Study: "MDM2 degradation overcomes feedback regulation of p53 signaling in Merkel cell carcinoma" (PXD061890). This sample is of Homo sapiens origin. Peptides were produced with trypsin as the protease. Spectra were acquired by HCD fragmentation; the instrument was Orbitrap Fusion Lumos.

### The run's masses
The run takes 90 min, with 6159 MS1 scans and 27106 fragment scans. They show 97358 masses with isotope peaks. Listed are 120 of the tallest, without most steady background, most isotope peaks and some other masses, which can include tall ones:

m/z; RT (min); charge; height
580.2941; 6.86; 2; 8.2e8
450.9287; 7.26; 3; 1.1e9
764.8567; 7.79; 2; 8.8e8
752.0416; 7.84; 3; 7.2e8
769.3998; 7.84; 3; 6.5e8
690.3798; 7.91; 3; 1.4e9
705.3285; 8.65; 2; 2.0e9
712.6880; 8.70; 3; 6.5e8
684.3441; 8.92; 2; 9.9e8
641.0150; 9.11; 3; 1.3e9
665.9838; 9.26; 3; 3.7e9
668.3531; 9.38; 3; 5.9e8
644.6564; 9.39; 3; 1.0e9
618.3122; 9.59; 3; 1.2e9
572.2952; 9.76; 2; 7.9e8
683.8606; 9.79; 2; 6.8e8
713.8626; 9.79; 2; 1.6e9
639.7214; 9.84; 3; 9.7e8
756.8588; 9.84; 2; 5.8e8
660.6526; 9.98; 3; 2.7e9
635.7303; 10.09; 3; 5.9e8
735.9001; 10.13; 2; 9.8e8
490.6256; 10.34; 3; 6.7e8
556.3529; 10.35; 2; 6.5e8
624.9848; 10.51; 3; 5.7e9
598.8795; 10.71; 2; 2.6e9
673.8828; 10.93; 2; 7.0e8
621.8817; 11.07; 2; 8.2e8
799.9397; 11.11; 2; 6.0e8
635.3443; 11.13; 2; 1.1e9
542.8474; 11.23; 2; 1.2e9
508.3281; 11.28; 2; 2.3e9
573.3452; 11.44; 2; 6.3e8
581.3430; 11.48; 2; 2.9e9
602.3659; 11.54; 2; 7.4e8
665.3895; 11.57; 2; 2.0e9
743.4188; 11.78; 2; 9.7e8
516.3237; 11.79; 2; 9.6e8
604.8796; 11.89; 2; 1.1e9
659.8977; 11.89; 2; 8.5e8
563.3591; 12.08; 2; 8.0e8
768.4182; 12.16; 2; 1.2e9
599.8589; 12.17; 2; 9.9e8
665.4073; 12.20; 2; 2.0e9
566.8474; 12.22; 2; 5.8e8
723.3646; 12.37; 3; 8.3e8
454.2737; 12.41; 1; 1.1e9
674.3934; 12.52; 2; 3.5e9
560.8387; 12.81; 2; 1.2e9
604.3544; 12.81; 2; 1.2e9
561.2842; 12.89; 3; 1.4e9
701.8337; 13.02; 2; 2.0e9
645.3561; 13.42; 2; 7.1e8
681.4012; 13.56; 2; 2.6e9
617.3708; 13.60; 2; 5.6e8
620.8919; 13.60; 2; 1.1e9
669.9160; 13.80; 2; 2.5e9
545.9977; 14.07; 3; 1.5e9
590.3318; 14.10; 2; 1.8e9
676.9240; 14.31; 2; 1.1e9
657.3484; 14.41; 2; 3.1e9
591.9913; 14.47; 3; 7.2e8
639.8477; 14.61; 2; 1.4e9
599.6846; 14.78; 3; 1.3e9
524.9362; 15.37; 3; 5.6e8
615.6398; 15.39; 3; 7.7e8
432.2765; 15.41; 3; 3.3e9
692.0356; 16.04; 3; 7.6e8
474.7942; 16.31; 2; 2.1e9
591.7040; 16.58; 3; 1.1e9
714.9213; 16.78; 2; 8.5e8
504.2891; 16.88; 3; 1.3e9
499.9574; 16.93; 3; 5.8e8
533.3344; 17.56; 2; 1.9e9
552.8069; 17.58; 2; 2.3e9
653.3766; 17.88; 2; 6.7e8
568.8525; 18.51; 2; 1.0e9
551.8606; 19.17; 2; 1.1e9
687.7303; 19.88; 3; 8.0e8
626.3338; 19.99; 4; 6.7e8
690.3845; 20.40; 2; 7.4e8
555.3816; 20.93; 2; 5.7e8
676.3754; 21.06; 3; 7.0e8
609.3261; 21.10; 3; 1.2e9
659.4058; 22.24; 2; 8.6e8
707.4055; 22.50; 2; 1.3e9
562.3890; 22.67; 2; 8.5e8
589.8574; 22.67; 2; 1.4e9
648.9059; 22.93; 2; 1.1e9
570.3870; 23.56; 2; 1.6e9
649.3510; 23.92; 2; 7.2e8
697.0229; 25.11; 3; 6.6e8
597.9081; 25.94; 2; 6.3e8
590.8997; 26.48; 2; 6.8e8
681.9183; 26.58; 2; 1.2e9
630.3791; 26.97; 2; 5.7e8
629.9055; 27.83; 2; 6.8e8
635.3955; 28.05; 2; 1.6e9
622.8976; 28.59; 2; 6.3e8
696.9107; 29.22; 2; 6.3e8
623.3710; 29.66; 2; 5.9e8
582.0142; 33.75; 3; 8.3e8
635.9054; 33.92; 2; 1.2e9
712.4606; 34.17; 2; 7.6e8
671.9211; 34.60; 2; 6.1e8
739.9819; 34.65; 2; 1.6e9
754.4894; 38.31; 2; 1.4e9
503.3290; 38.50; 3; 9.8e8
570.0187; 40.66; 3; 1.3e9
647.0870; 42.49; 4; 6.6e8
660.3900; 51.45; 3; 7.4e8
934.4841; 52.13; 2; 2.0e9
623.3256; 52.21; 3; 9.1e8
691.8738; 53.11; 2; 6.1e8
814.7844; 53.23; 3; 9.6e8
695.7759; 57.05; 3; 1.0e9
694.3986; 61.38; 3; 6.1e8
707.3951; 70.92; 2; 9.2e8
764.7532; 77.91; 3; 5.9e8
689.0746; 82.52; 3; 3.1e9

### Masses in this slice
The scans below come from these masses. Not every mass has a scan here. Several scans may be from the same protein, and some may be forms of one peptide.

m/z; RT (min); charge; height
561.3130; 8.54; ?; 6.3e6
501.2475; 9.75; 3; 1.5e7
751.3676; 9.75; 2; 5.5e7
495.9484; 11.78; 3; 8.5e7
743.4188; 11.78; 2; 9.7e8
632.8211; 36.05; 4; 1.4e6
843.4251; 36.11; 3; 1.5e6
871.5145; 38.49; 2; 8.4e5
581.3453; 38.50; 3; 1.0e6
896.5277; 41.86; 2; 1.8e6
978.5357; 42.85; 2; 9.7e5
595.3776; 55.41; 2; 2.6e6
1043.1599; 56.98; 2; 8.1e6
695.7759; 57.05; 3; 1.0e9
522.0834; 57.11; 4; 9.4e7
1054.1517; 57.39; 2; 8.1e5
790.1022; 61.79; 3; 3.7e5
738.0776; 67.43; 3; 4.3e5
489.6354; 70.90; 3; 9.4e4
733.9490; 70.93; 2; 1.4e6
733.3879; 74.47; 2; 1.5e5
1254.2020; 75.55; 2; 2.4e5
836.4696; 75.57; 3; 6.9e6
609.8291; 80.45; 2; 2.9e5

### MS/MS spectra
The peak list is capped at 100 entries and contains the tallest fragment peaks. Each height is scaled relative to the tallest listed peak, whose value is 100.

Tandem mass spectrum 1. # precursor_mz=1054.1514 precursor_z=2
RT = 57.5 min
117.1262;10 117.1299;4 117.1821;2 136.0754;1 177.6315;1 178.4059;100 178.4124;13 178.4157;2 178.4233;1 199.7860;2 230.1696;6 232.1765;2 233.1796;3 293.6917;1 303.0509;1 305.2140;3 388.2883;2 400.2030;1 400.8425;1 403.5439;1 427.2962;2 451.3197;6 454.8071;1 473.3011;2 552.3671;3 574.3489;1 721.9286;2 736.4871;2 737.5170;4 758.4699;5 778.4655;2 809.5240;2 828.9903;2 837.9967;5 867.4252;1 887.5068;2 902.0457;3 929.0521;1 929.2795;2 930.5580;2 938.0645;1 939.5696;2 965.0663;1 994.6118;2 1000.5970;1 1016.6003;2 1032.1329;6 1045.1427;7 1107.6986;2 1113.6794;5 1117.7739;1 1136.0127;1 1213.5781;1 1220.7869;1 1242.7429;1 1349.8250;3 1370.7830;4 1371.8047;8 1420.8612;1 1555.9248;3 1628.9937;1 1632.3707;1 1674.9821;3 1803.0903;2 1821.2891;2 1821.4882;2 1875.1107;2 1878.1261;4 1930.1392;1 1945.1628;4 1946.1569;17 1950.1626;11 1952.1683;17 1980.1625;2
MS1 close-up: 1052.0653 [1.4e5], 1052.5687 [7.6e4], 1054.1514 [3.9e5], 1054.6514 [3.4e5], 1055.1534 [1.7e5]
Ion assignments:
305.2140,whole tag
451.3197,y1
552.3671,y2
721.9286,b7++
736.4871,y4
737.5170,b1
778.4655,b8++
828.9903,b9++
887.5068,y5
994.6118,b3
1000.5970,y6
1045.1427,p-H2O++
1107.6986,b4
1113.6794,y7
1220.7869,b5
1370.7830,y9
1371.8047,b6
1555.9248,b8
Putative IDs:
  [+304.2071]-K[+304.2071]QELLEALTK[+304.2071], carrying a sodium ion in place of a proton (+21.982 Da) at an undetermined site: 0.90

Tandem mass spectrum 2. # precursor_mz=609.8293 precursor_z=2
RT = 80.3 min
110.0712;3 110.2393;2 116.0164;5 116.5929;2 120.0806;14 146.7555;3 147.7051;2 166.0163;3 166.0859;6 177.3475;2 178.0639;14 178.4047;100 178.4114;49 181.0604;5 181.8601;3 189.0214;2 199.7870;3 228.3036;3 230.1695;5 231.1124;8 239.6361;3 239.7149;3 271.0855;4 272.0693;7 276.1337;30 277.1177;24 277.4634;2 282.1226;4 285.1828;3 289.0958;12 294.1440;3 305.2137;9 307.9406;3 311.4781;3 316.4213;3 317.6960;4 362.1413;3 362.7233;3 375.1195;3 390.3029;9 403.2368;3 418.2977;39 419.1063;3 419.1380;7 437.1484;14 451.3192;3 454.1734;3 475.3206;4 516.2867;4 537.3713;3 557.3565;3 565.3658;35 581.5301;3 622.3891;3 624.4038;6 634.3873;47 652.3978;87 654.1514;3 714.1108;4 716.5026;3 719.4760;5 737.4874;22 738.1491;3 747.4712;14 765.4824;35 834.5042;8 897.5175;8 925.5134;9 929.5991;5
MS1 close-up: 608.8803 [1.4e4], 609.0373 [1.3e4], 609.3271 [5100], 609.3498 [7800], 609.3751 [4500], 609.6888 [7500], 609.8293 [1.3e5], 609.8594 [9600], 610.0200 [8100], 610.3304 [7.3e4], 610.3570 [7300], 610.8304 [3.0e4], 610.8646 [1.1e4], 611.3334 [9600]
Ion assignments:
120.0806,immonium F
166.0859,y1
276.1337,y2-H2O
277.1177,y2-NH3
289.0958,int. C[+57.0215]Q
294.1440,y2
305.2137,whole tag
390.3029,a1
418.2977,b1
437.1484,y3-NH3
454.1734,y3
537.3713,a2
565.3658,b2
624.4038,a3
634.3873,b3-H2O
652.3978,b3
737.4874,a4
747.4712,b4-H2O
765.4824,b4
897.5175,a5
925.5134,b5
Putative IDs:
  [+304.2071]-LFSIC[+57.0215]QF: 0.99

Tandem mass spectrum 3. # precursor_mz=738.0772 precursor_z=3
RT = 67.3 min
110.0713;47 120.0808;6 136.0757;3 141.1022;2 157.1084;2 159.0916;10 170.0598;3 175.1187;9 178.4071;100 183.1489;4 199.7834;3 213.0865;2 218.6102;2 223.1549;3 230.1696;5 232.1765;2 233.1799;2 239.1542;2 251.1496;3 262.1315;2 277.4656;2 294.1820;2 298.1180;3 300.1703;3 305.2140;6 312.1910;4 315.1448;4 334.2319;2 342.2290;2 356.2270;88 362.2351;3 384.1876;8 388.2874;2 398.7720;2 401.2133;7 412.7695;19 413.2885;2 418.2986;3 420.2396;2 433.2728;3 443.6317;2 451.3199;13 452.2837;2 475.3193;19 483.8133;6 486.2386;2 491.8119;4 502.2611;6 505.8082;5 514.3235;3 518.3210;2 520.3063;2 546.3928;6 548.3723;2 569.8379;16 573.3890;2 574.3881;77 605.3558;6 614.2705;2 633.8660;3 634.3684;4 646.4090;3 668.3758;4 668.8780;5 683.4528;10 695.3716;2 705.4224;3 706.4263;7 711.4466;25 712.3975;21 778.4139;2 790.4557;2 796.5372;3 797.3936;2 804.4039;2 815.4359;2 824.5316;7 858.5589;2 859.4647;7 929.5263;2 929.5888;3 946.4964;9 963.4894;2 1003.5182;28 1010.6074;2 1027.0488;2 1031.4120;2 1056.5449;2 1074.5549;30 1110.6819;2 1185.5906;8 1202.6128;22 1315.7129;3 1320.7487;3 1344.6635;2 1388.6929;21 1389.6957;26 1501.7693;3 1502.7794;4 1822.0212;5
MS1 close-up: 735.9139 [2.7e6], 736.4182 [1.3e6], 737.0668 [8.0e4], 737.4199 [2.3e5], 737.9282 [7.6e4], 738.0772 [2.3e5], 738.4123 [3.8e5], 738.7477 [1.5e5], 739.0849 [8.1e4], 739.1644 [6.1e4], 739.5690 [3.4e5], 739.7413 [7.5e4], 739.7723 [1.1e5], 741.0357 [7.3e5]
Ion assignments:
110.0713,immonium H
120.0808,immonium F
157.1084,y1-H2O
159.0916,immonium W
175.1187,y1
223.1549,int. HI-CO
251.1496,int. HI
294.1820,int. PIT-H2O
300.1703,int. IW
305.2140,whole tag
312.1910,int. PIT
315.1448,int. WQ
356.2270,b4++
362.2351,b1
384.1876,y3-NH3
401.2133,y3
412.7695,b5++
475.3193,b2
502.2611,y4
505.8082,b6++
546.3928,a3
569.8379,b7++
574.3881,b3
605.3558,b8++
633.8660,b9++
634.3684,b9++ isotope
668.3758,b10-H2O++
668.8780,b10-H2O++ isotope
683.4528,a4
695.3716,y6-NH3
711.4466,b4
712.3975,y6
796.5372,a5
824.5316,b5
859.4647,y7
946.4964,y8
1003.5182,y9
1010.6074,b6
1056.5449,y10-H2O
1074.5549,y10
1185.5906,y11-NH3
1202.6128,y11
1388.6929,y12
1389.6957,y12 isotope
1501.7693,y13
1502.7794,y13 isotope
Putative IDs:
  [+304.2071]-GLVHIWQAGSFPITPER: 0.99

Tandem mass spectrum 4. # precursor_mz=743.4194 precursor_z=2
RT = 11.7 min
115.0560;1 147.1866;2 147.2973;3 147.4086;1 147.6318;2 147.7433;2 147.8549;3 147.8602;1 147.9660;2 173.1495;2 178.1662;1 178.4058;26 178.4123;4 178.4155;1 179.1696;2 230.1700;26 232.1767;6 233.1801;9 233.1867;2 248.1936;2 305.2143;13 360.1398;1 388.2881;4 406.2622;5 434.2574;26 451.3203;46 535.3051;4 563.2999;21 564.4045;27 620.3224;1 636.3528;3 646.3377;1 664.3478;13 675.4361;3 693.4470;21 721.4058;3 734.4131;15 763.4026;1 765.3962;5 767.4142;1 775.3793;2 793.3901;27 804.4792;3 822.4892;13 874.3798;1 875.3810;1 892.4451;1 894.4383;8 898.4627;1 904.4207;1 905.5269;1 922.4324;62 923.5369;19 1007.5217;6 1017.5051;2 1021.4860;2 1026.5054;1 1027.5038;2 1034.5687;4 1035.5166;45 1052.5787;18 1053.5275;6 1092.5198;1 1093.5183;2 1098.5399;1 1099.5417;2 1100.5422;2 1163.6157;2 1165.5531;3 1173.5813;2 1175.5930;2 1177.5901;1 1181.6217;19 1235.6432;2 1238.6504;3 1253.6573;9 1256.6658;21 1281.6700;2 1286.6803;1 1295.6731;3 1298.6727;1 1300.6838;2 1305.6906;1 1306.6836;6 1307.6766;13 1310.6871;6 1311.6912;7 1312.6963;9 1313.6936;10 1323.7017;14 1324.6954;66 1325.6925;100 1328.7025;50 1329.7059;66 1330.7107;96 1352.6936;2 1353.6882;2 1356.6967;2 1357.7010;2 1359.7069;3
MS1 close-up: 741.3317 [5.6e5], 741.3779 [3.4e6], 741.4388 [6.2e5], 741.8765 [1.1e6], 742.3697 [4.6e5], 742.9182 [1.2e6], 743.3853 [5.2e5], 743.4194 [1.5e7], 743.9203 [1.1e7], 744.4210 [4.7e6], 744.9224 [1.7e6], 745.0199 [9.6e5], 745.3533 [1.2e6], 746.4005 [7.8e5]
Ion assignments:
305.2143,whole tag
360.1398,int. ETE
406.2622,a1
434.2574,b1
451.3203,y1
535.3051,a2
563.2999,b2
564.4045,y2
636.3528,a3
646.3377,b3-H2O
664.3478,b3
675.4361,y3-H2O
693.4470,y3
734.4131,p-H2O++
765.3962,a4
775.3793,b4-H2O
793.3901,b4
804.4792,y4-H2O
822.4892,y4
894.4383,a5
904.4207,b5-H2O
905.5269,y5-H2O
922.4324,b5
923.5369,y5
1007.5217,a6
1017.5051,b6-H2O
1034.5687,y6-H2O
1035.5166,b6
1052.5787,y6
Putative IDs:
  [+304.2071]-EETEELK[+304.2071]: 0.99

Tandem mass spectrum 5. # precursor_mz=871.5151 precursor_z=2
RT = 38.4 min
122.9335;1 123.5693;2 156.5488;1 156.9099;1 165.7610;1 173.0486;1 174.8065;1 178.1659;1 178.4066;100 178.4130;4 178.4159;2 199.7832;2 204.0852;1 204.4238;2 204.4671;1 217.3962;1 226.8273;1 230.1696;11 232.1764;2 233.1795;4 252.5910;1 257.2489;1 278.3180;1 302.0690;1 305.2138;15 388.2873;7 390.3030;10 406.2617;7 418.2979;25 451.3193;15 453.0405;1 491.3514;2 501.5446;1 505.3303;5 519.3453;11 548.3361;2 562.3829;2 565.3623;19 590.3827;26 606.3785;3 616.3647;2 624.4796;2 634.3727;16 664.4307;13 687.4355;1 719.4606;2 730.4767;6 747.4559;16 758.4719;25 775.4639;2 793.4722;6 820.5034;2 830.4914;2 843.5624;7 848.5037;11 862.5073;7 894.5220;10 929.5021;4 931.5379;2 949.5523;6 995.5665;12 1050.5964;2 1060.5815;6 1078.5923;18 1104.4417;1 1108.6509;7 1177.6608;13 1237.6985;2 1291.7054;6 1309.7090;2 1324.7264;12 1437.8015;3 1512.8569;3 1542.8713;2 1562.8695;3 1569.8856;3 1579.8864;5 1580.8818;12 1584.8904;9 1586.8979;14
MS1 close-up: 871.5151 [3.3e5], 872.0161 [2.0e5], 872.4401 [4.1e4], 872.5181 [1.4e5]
Ion assignments:
305.2138,whole tag
390.3030,a1
418.2979,b1
451.3193,y1
505.3303,b2
548.3361,y2-NH3
565.3623,y2
606.3785,a3
616.3647,b3-H2O
634.3727,b3
664.4307,y3
719.4606,a4
747.4559,b4
775.4639,y4-H2O
793.4722,y4
820.5034,a5
830.4914,b5-H2O
848.5037,b5
862.5073,p-H2O++
894.5220,y5
931.5379,b6-H2O
949.5523,b6
995.5665,y6
1050.5964,a7
1060.5815,b7-H2O
1078.5923,b7
1108.6509,y7
1177.6608,b8
1237.6985,y8
1291.7054,b9
1324.7264,y9
Putative IDs:
  [+304.2071]-ISELTTEVNK[+304.2071]: 0.99

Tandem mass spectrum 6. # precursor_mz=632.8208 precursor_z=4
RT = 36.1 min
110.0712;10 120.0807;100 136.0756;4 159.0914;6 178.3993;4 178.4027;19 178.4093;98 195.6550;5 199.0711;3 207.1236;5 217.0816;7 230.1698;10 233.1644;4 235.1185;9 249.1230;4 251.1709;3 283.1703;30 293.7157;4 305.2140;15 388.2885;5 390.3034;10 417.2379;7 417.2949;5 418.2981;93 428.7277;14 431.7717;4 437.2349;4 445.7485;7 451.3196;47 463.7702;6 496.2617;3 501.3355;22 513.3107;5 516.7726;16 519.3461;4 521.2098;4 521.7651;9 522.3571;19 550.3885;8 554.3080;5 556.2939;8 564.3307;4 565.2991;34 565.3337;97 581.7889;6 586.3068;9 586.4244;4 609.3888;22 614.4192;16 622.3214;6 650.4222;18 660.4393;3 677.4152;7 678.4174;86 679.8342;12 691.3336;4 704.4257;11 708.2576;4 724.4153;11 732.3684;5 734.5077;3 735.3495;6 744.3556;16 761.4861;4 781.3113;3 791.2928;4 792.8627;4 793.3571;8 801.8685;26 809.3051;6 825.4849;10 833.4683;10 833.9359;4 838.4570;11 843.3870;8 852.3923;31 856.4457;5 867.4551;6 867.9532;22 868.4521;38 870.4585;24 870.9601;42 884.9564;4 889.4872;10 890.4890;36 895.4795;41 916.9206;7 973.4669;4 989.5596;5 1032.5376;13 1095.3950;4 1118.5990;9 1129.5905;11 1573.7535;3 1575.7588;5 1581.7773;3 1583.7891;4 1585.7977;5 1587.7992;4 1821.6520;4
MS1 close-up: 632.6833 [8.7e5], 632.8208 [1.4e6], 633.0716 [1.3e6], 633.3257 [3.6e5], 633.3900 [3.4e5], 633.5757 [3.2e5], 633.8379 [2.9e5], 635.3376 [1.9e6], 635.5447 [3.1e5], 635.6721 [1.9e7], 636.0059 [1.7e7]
Ion assignments:
110.0712,immonium H
120.0807,immonium F
199.0711,int. TN[+0.9840]-H2O
207.1236,int. PH-CO
217.0816,int. TN[+0.9840]
235.1185,int. PH
249.1230,int. FT
305.2140,whole tag
390.3034,a1
418.2981,b1
451.3196,y1
501.3355,b2-CH4SO
516.7726,y7++
521.2098,int. PHGND
522.3571,y2
556.2939,y8-H2O++
565.2991,y8++
565.3337,b2
609.3888,y3
614.4192,b3-CH4SO
622.3214,y9++
650.4222,a3
678.4174,b3
679.8342,y10++
724.4153,y4
735.3495,y11-H2O++
744.3556,y11++
761.4861,b4-CH4SO
792.8627,y12-H2O++
793.3571,y12-NH3++
801.8685,y12++
825.4849,b4
838.4570,y5
843.3870,y13-H2O++
852.3923,y13++
895.4795,y6
916.9206,y14-H2O++
973.4669,y15-H2O++
1032.5376,y7
1129.5905,y8
Putative IDs:
  [+304.2071]-IM[+15.9949]LFTN[+0.9840]EDNPHGNDSAK[+304.2071]: 0.99

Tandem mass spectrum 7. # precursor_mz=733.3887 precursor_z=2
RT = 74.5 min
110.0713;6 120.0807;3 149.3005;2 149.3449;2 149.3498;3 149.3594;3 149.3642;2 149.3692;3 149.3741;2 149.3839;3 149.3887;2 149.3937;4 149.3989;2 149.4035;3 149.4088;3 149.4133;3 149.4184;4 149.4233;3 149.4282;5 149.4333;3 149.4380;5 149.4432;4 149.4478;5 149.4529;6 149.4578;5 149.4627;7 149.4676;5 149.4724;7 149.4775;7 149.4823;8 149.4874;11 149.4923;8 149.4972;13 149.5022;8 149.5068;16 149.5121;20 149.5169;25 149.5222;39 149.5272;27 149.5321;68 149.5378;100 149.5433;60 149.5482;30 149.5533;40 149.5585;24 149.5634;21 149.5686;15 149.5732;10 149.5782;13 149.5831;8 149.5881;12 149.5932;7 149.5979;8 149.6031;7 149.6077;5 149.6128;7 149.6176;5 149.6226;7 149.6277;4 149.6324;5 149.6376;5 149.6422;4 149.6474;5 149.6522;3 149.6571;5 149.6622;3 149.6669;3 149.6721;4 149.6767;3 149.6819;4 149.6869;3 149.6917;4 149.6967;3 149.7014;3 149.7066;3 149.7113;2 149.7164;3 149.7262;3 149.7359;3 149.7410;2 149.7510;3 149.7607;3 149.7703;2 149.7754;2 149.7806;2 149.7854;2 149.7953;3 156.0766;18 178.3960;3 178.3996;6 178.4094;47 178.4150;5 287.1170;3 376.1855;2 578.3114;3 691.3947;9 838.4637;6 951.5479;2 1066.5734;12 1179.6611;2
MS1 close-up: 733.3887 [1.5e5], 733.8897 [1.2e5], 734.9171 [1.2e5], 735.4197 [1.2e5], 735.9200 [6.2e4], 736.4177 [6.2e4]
Ion assignments:
110.0713,immonium H
120.0807,immonium F
156.0766,y1
287.1170,y2
578.3114,b3
691.3947,b4
838.4637,b5
951.5479,b6
1066.5734,b7
1179.6611,b8
Putative IDs:
  [+304.2071]-DTGIFLDLMH: 0.70

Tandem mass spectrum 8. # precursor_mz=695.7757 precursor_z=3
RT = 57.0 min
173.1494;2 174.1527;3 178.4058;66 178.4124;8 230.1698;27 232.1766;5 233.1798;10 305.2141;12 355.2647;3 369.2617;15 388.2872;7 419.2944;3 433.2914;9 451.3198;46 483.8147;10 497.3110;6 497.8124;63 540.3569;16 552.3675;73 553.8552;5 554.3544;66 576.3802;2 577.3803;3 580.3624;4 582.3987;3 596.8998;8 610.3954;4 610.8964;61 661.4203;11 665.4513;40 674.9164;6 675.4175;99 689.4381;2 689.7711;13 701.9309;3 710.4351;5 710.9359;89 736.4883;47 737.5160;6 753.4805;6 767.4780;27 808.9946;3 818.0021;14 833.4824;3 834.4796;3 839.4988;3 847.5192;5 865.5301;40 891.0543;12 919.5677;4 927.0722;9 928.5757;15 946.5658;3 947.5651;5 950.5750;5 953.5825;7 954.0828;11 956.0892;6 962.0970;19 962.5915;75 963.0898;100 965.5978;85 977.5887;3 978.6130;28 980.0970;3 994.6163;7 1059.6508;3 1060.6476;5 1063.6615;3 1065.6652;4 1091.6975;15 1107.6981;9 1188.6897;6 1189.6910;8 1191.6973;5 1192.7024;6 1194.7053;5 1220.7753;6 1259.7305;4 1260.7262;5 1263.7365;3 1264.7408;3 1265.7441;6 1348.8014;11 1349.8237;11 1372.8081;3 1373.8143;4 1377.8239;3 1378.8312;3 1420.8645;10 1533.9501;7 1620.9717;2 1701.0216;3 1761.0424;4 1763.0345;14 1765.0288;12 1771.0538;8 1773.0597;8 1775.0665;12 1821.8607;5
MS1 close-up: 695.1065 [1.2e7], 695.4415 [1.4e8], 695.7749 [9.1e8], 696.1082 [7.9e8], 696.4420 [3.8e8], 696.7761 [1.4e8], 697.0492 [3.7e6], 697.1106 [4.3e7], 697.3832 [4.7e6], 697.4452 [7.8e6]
Against scan 1, the neutral mass is about 21.98 Da lighter. The peaks in common include scan 1's b1, b3, b4, b5, y1, y2 and y4. Moved by the same mass, divided by the ion's charge: scan 1's b6 to 1349.8237, b7++ to 710.9359, b8 to 1533.9501, b8++ to 767.4780, b9++ to 818.0021.
Ion assignments:
305.2141,whole tag
369.2617,b1++
433.2914,b2++
451.3198,y1
497.8124,b3++
552.3675,y2
554.3544,b4++
610.8964,b5++
665.4513,y3
675.4175,b6++
689.7711,p-H2O+++
701.9309,b7-H2O++
710.9359,b7++
736.4883,y4
737.5160,b1
767.4780,b8++
808.9946,b9-H2O++
818.0021,b9++
847.5192,y5-H2O
865.5301,y5
977.5887,b3-NH3
978.6130,y6
994.6163,b3
1091.6975,y7
1107.6981,b4
1220.7753,b5
1348.8014,y9
1349.8237,b6
1420.8645,b7
1533.9501,b8
Putative IDs:
  [+304.2071]-K[+304.2071]QELLEALTK[+304.2071]: 0.99

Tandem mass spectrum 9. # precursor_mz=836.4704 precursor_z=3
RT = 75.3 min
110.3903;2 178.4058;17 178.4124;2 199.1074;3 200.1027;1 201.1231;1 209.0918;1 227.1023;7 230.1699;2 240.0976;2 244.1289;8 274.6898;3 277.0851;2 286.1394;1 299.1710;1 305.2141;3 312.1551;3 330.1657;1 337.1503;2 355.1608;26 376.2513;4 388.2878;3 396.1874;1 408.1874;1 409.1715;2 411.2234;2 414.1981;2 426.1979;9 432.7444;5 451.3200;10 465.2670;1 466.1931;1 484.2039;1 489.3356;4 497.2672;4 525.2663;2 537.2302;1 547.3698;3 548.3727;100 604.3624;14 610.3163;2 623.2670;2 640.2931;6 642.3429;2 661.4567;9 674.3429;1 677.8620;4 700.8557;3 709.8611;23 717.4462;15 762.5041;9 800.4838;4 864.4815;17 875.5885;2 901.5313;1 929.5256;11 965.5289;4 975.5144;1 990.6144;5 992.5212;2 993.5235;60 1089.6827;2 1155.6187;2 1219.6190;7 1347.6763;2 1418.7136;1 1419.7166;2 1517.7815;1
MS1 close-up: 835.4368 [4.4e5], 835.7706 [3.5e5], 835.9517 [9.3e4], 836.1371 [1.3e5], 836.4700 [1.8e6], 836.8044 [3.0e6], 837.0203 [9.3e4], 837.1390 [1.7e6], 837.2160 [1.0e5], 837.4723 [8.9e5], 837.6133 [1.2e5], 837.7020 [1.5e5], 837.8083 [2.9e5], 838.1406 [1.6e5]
Ion assignments:
199.1074,int. EP-CO
200.1027,int. QA
209.0918,int. EP-H2O
227.1023,int. EP
274.6898,y2++
277.0851,int. M[+15.9949]E
286.1394,int. AVD
299.1710,int. QAV
305.2141,whole tag
312.1551,int. DLT-H2O
330.1657,int. DLT
337.1503,int. PEQ-H2O
355.1608,int. PEQ
376.2513,b1
414.1981,int. QAVD
426.1979,int. PEQA
451.3200,y1
484.2039,int. EPEQ
489.3356,b2
525.2663,int. PEQAV
548.3727,y2
604.3624,b3
640.2931,int. PEQAVD
661.4567,y3
717.4462,b4
762.5041,y4
800.4838,b5-CH4SO
864.4815,b5
875.5885,y5
929.5256,b6-CH4SO
965.5289,a6
975.5144,b6-H2O
990.6144,y6
993.5235,b6
1089.6827,y7
1155.6187,b8-CH4SO
1219.6190,b8
1347.6763,b9
1418.7136,b10
1419.7166,b10 isotope
1517.7815,b11
Putative IDs:
  [+304.2071]-ALDLM[+15.9949]EPEQAVDLTLPK[+304.2071]: 0.99

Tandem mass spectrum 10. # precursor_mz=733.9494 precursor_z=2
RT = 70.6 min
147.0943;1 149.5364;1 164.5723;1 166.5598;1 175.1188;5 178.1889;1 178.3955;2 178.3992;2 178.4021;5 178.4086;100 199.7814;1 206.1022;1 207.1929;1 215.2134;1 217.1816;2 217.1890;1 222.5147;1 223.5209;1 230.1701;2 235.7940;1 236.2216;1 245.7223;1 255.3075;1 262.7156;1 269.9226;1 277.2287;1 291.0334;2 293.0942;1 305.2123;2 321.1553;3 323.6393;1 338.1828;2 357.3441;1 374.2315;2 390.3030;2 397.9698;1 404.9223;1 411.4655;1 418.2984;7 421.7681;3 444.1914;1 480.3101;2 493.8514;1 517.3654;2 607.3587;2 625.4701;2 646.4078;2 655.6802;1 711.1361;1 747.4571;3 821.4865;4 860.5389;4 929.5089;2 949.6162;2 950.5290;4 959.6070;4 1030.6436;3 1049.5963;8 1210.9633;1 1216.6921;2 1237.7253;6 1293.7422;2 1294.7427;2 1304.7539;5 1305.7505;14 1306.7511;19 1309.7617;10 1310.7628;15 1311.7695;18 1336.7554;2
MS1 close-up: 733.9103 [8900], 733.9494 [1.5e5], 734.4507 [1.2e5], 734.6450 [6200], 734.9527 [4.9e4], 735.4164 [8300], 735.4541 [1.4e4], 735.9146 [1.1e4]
Ion assignments:
175.1188,y1
305.2123,whole tag
321.1553,y2-NH3
338.1828,y2
390.3030,a1
418.2984,b1
517.3654,b2
607.3587,y5
646.4078,b3
747.4571,b4
821.4865,y7
860.5389,b5
950.5290,y8
959.6070,b6
1030.6436,b7
1049.5963,y9
Putative IDs:
  [+304.2071]-LVETLVAVYR: 0.99

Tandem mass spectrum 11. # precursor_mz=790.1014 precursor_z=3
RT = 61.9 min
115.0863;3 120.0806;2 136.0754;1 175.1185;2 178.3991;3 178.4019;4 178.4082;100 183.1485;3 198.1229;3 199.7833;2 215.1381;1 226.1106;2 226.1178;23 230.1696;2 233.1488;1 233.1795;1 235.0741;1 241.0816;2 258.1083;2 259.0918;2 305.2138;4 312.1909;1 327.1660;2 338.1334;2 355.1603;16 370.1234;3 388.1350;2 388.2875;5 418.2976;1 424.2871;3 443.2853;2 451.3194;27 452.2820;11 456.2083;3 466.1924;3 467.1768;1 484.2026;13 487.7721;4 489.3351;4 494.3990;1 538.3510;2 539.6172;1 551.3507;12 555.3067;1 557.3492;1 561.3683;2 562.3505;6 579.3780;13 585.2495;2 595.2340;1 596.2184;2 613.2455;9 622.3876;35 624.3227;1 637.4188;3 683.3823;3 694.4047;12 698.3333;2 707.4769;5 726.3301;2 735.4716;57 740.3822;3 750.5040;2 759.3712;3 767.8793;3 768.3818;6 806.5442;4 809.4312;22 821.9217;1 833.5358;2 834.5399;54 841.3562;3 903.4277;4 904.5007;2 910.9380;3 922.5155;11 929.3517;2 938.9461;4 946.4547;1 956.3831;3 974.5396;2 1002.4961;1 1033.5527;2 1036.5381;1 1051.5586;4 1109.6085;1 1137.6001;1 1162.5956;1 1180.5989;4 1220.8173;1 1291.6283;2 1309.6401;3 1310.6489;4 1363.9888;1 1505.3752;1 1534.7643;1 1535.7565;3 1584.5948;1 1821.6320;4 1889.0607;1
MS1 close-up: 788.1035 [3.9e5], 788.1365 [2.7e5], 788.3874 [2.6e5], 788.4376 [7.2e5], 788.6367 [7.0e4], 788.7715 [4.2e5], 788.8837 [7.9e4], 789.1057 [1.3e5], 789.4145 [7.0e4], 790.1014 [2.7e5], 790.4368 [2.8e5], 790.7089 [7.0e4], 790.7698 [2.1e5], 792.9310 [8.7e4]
Ion assignments:
120.0806,immonium F
198.1229,int. PQ-CO
226.1178,int. PQ
241.0816,int. EE-H2O
258.1083,int. QE
259.0918,int. EE
305.2138,whole tag
355.1603,int. PQE
370.1234,int. EEE-H2O
388.1350,int. EEE
424.2871,a1
451.3194,y1
452.2820,b1
484.2026,int. PQEE
551.3507,b2
561.3683,y2-H2O
562.3505,y2-NH3
579.3780,y2
613.2455,int. PQEEE
622.3876,b3
694.4047,y3
707.4769,a4
726.3301,int. PQEEEL
735.4716,b4
759.3712,y10-NH3++
767.8793,y10++
806.5442,a5
809.4312,y4
834.5399,b5
904.5007,y5-H2O
922.5155,y5
1033.5527,y6-H2O
1051.5586,y6
1162.5956,y7-H2O
1180.5989,y7
1291.6283,y8-H2O
1309.6401,y8
1310.6489,y8 isotope
1534.7643,y10
Putative IDs:
  [+304.2071]-FVALVPQEEELDDQK[+304.2071]: 0.99

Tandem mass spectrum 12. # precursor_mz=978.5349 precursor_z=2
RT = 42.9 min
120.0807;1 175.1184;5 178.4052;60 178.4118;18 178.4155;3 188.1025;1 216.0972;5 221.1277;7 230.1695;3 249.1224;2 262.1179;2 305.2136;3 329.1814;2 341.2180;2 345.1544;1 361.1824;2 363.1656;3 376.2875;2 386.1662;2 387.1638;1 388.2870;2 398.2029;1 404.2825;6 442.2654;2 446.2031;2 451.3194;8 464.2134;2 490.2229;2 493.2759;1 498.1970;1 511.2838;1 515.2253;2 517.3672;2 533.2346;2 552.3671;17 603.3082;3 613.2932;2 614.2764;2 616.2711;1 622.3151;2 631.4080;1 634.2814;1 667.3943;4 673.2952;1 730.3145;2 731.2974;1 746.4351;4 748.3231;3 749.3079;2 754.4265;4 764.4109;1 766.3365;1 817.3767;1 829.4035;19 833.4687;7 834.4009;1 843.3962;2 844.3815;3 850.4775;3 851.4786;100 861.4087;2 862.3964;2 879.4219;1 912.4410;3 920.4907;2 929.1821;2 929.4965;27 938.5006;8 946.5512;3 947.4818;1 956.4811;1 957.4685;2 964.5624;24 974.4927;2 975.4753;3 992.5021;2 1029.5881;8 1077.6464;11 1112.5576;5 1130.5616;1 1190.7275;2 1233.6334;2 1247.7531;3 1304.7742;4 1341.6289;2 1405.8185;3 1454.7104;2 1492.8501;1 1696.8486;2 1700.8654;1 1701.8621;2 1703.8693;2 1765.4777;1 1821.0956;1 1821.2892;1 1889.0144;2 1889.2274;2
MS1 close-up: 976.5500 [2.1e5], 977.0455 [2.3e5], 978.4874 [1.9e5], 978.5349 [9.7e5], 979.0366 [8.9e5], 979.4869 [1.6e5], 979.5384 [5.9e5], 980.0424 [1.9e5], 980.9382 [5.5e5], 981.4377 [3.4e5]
Ion assignments:
120.0807,immonium F
188.1025,int. NT-CO
216.0972,int. NT
221.1277,a2
249.1224,b2
262.1179,int. FN
305.2136,whole tag
329.1814,int. TGGL
341.2180,int. GGLL
345.1544,b3-H2O
363.1656,b3
446.2031,b4-H2O
451.3194,y1
464.2134,b4
533.2346,b5-H2O
552.3671,y2
634.2814,b6-H2O
667.3943,y3
748.3231,b8-H2O
749.3079,b8-NH3
754.4265,y4
766.3365,b8
833.4687,y5-H2O
851.4786,y5
861.4087,b9-H2O
862.3964,b9-NH3
879.4219,b9
946.5512,y6-H2O
964.5624,y6
974.4927,b10-H2O
975.4753,b10-NH3
992.5021,b10
1077.6464,y7
1190.7275,y8
1247.7531,y9
1304.7742,y10
1405.8185,y11
1492.8501,y12
Putative IDs:
  TFNTSTGGLLLPSDTK[+304.2071]: 0.99

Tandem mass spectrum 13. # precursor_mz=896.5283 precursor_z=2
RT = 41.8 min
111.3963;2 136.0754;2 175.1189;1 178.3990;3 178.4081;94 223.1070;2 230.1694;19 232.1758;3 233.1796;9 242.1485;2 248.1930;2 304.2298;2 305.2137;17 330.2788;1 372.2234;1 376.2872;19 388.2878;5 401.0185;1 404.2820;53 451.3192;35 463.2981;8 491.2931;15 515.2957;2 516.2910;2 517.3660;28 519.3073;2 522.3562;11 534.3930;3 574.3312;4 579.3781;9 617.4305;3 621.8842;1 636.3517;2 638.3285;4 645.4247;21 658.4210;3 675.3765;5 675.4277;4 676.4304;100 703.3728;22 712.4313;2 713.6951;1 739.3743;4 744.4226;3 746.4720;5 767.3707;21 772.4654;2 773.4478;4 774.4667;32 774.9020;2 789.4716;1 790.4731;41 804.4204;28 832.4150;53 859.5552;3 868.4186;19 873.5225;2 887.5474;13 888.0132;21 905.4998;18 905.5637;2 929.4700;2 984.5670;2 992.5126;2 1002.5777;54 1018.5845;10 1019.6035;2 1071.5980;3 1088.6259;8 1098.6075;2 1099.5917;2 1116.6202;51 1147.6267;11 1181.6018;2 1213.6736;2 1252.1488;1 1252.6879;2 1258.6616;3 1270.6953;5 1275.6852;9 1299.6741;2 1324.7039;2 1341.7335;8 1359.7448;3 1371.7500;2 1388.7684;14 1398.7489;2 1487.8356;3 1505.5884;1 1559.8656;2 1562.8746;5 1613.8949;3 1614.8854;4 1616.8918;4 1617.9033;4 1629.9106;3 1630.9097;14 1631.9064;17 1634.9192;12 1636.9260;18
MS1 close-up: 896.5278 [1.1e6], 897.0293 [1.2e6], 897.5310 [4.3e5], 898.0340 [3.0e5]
Ion assignments:
242.1485,int. LQ
305.2137,whole tag
376.2872,a1
404.2820,b1
451.3192,y1
517.3660,b2
522.3562,y2
579.3781,y3
617.4305,a3
645.4247,b3
658.4210,y4-H2O
676.4304,y4
746.4720,a4
773.4478,y5-NH3
774.4667,b4
790.4731,y5
859.5552,a5
887.5474,b5
888.0132,p-NH3++
905.4998,y6
984.5670,b6-H2O
1002.5777,b6
1018.5845,y7
1088.6259,a7
1098.6075,b7-H2O
1099.5917,b7-NH3
1116.6202,b7
1147.6267,y8
1213.6736,b8
1252.6879,b9-H2O
1258.6616,y9-NH3
1270.6953,b9
1275.6852,y9
1324.7039,b10-NH3
1341.7335,b10
1371.7500,y10-NH3
1388.7684,y10
Putative IDs:
  [+304.2071]-VLQELDNPGAK[+304.2071]: 0.99

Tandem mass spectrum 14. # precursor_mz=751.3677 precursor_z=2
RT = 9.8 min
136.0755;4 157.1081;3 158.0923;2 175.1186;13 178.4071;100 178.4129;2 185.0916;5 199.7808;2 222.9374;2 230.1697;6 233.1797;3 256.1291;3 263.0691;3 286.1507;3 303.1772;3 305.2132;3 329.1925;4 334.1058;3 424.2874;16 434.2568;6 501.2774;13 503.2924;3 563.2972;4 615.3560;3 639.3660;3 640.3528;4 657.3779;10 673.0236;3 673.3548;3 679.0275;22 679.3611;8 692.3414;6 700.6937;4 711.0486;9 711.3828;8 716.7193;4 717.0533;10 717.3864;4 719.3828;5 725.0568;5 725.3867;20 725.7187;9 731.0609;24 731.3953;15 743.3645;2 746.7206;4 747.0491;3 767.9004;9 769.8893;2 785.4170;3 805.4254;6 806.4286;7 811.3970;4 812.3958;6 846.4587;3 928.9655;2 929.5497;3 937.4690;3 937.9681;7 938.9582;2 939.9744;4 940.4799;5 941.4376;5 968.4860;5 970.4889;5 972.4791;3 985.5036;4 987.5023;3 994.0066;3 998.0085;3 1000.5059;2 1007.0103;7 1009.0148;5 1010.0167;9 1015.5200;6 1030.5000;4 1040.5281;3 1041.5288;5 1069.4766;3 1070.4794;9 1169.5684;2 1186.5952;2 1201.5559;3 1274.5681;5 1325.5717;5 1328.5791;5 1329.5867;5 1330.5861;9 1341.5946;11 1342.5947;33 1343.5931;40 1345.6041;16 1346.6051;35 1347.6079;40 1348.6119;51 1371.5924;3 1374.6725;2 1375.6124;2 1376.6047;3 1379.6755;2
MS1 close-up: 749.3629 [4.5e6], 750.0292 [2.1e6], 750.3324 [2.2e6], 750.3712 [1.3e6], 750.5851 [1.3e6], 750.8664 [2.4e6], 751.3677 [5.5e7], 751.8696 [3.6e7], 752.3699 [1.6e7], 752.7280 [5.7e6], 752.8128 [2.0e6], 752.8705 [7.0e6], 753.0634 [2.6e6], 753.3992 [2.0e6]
Ion assignments:
136.0755,immonium Y
157.1081,y1-H2O
158.0923,y1-NH3
175.1186,y1
286.1507,y2-NH3
303.1772,y2
305.2132,whole tag
434.2568,b1
563.2972,b2
692.3414,b3
805.4254,b4
968.4860,b5
Putative IDs:
  [+304.2071]-EEELYAC[+57.0215]QR: 0.90

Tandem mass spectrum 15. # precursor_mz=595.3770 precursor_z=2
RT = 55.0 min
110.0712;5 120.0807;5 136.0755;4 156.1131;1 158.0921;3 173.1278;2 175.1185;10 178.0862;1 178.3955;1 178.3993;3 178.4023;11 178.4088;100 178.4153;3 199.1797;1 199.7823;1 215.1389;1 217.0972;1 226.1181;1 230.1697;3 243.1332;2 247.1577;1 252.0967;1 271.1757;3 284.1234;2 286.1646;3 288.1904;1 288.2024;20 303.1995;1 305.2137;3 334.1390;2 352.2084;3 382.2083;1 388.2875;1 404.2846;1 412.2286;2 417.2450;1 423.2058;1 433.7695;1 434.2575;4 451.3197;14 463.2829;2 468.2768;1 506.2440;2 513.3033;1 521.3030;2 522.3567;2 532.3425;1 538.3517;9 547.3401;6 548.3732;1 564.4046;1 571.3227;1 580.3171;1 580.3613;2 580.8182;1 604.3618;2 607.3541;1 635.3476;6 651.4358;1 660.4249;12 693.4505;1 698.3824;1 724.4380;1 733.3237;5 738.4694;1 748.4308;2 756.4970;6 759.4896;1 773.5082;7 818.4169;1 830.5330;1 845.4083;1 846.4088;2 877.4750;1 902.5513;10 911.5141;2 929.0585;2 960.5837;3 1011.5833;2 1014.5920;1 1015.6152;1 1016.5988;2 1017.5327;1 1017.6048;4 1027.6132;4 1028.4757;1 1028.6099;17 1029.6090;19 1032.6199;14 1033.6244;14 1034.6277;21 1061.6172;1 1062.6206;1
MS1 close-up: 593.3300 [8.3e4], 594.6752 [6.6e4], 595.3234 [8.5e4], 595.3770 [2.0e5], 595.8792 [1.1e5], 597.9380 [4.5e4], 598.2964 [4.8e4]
Ion assignments:
158.0921,y1-NH3
175.1185,y1
271.1757,y2-NH3
288.2024,y2
305.2137,whole tag
417.2450,y3
434.2575,b1
513.3033,y4-NH3
547.3401,b2
660.4249,b3
756.4970,y6
773.5082,b4
902.5513,b5
Putative IDs:
  [+304.2071]-ELLLELR: 0.99

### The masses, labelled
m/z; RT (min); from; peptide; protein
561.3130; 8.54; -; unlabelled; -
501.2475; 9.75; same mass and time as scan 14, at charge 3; [+304.2071]-EEELYAC[+57.0215]QR; TMEM59
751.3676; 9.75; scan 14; [+304.2071]-EEELYAC[+57.0215]QR; TMEM59
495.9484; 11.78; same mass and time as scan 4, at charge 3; [+304.2071]-EETEELK[+304.2071]; XRCC6
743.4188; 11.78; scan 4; [+304.2071]-EETEELK[+304.2071]; XRCC6
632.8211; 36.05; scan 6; [+304.2071]-IM[+15.9949]LFTN[+0.9840]EDNPHGNDSAK[+304.2071]; XRCC6
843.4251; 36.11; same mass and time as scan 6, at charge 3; [+304.2071]-IM[+15.9949]LFTN[+0.9840]EDNPHGNDSAK[+304.2071]; XRCC6
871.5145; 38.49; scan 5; [+304.2071]-ISELTTEVNK[+304.2071]; IFT74
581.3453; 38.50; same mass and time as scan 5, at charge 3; [+304.2071]-ISELTTEVNK[+304.2071]; IFT74
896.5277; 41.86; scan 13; [+304.2071]-VLQELDNPGAK[+304.2071]; XRCC6
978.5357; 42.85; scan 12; TFNTSTGGLLLPSDTK[+304.2071]; XRCC6
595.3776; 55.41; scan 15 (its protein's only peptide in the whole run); [+304.2071]-ELLLELR; PGAP6 (rests on one peptide)
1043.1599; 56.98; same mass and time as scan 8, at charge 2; [+304.2071]-K[+304.2071]QELLEALTK[+304.2071]; XRCC6
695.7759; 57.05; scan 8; [+304.2071]-K[+304.2071]QELLEALTK[+304.2071]; XRCC6
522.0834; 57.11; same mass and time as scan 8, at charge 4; [+304.2071]-K[+304.2071]QELLEALTK[+304.2071]; XRCC6
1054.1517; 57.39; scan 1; [+304.2071]-K[+304.2071]QELLEALTK[+304.2071] with a sodium ion in place of a proton (+21.982 Da) (unlocalised); XRCC6
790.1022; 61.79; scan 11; [+304.2071]-FVALVPQEEELDDQK[+304.2071]; XRCC6
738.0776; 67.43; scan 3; [+304.2071]-GLVHIWQAGSFPITPER; ALS2
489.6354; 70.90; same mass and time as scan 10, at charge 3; [+304.2071]-LVETLVAVYR; ALS2
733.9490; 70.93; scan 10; [+304.2071]-LVETLVAVYR; ALS2
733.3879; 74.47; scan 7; [+304.2071]-DTGIFLDLMH (uncertain); XRCC6, if the peptide is right
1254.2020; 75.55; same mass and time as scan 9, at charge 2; [+304.2071]-ALDLM[+15.9949]EPEQAVDLTLPK[+304.2071]; XRCC6
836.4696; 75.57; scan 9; [+304.2071]-ALDLM[+15.9949]EPEQAVDLTLPK[+304.2071]; XRCC6
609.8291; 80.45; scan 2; [+304.2071]-LFSIC[+57.0215]QF; TMEM59

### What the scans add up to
- Scans 1, 4, 6, 8, 9, 11, 12 and 13: 7 peptides of X-ray repair cross-complementing protein 6 (XRCC6, P12956). These scans cover residues 104-114, 166-182, 302-317, 332-338, 410-424, 494-510 and 596-605 of its 609 residues. Scan 7 may belong here too.
- Scans 2 and 14: 2 peptides of Transmembrane protein 59 (TMEM59, Q9BXS4). These scans cover residues 64-72 and 76-82 of its 323 residues.
- Scans 3 and 10: 2 peptides of Alsin (ALS2, Q96Q42). These scans cover residues 18-34 and 1386-1395 of its 1657 residues.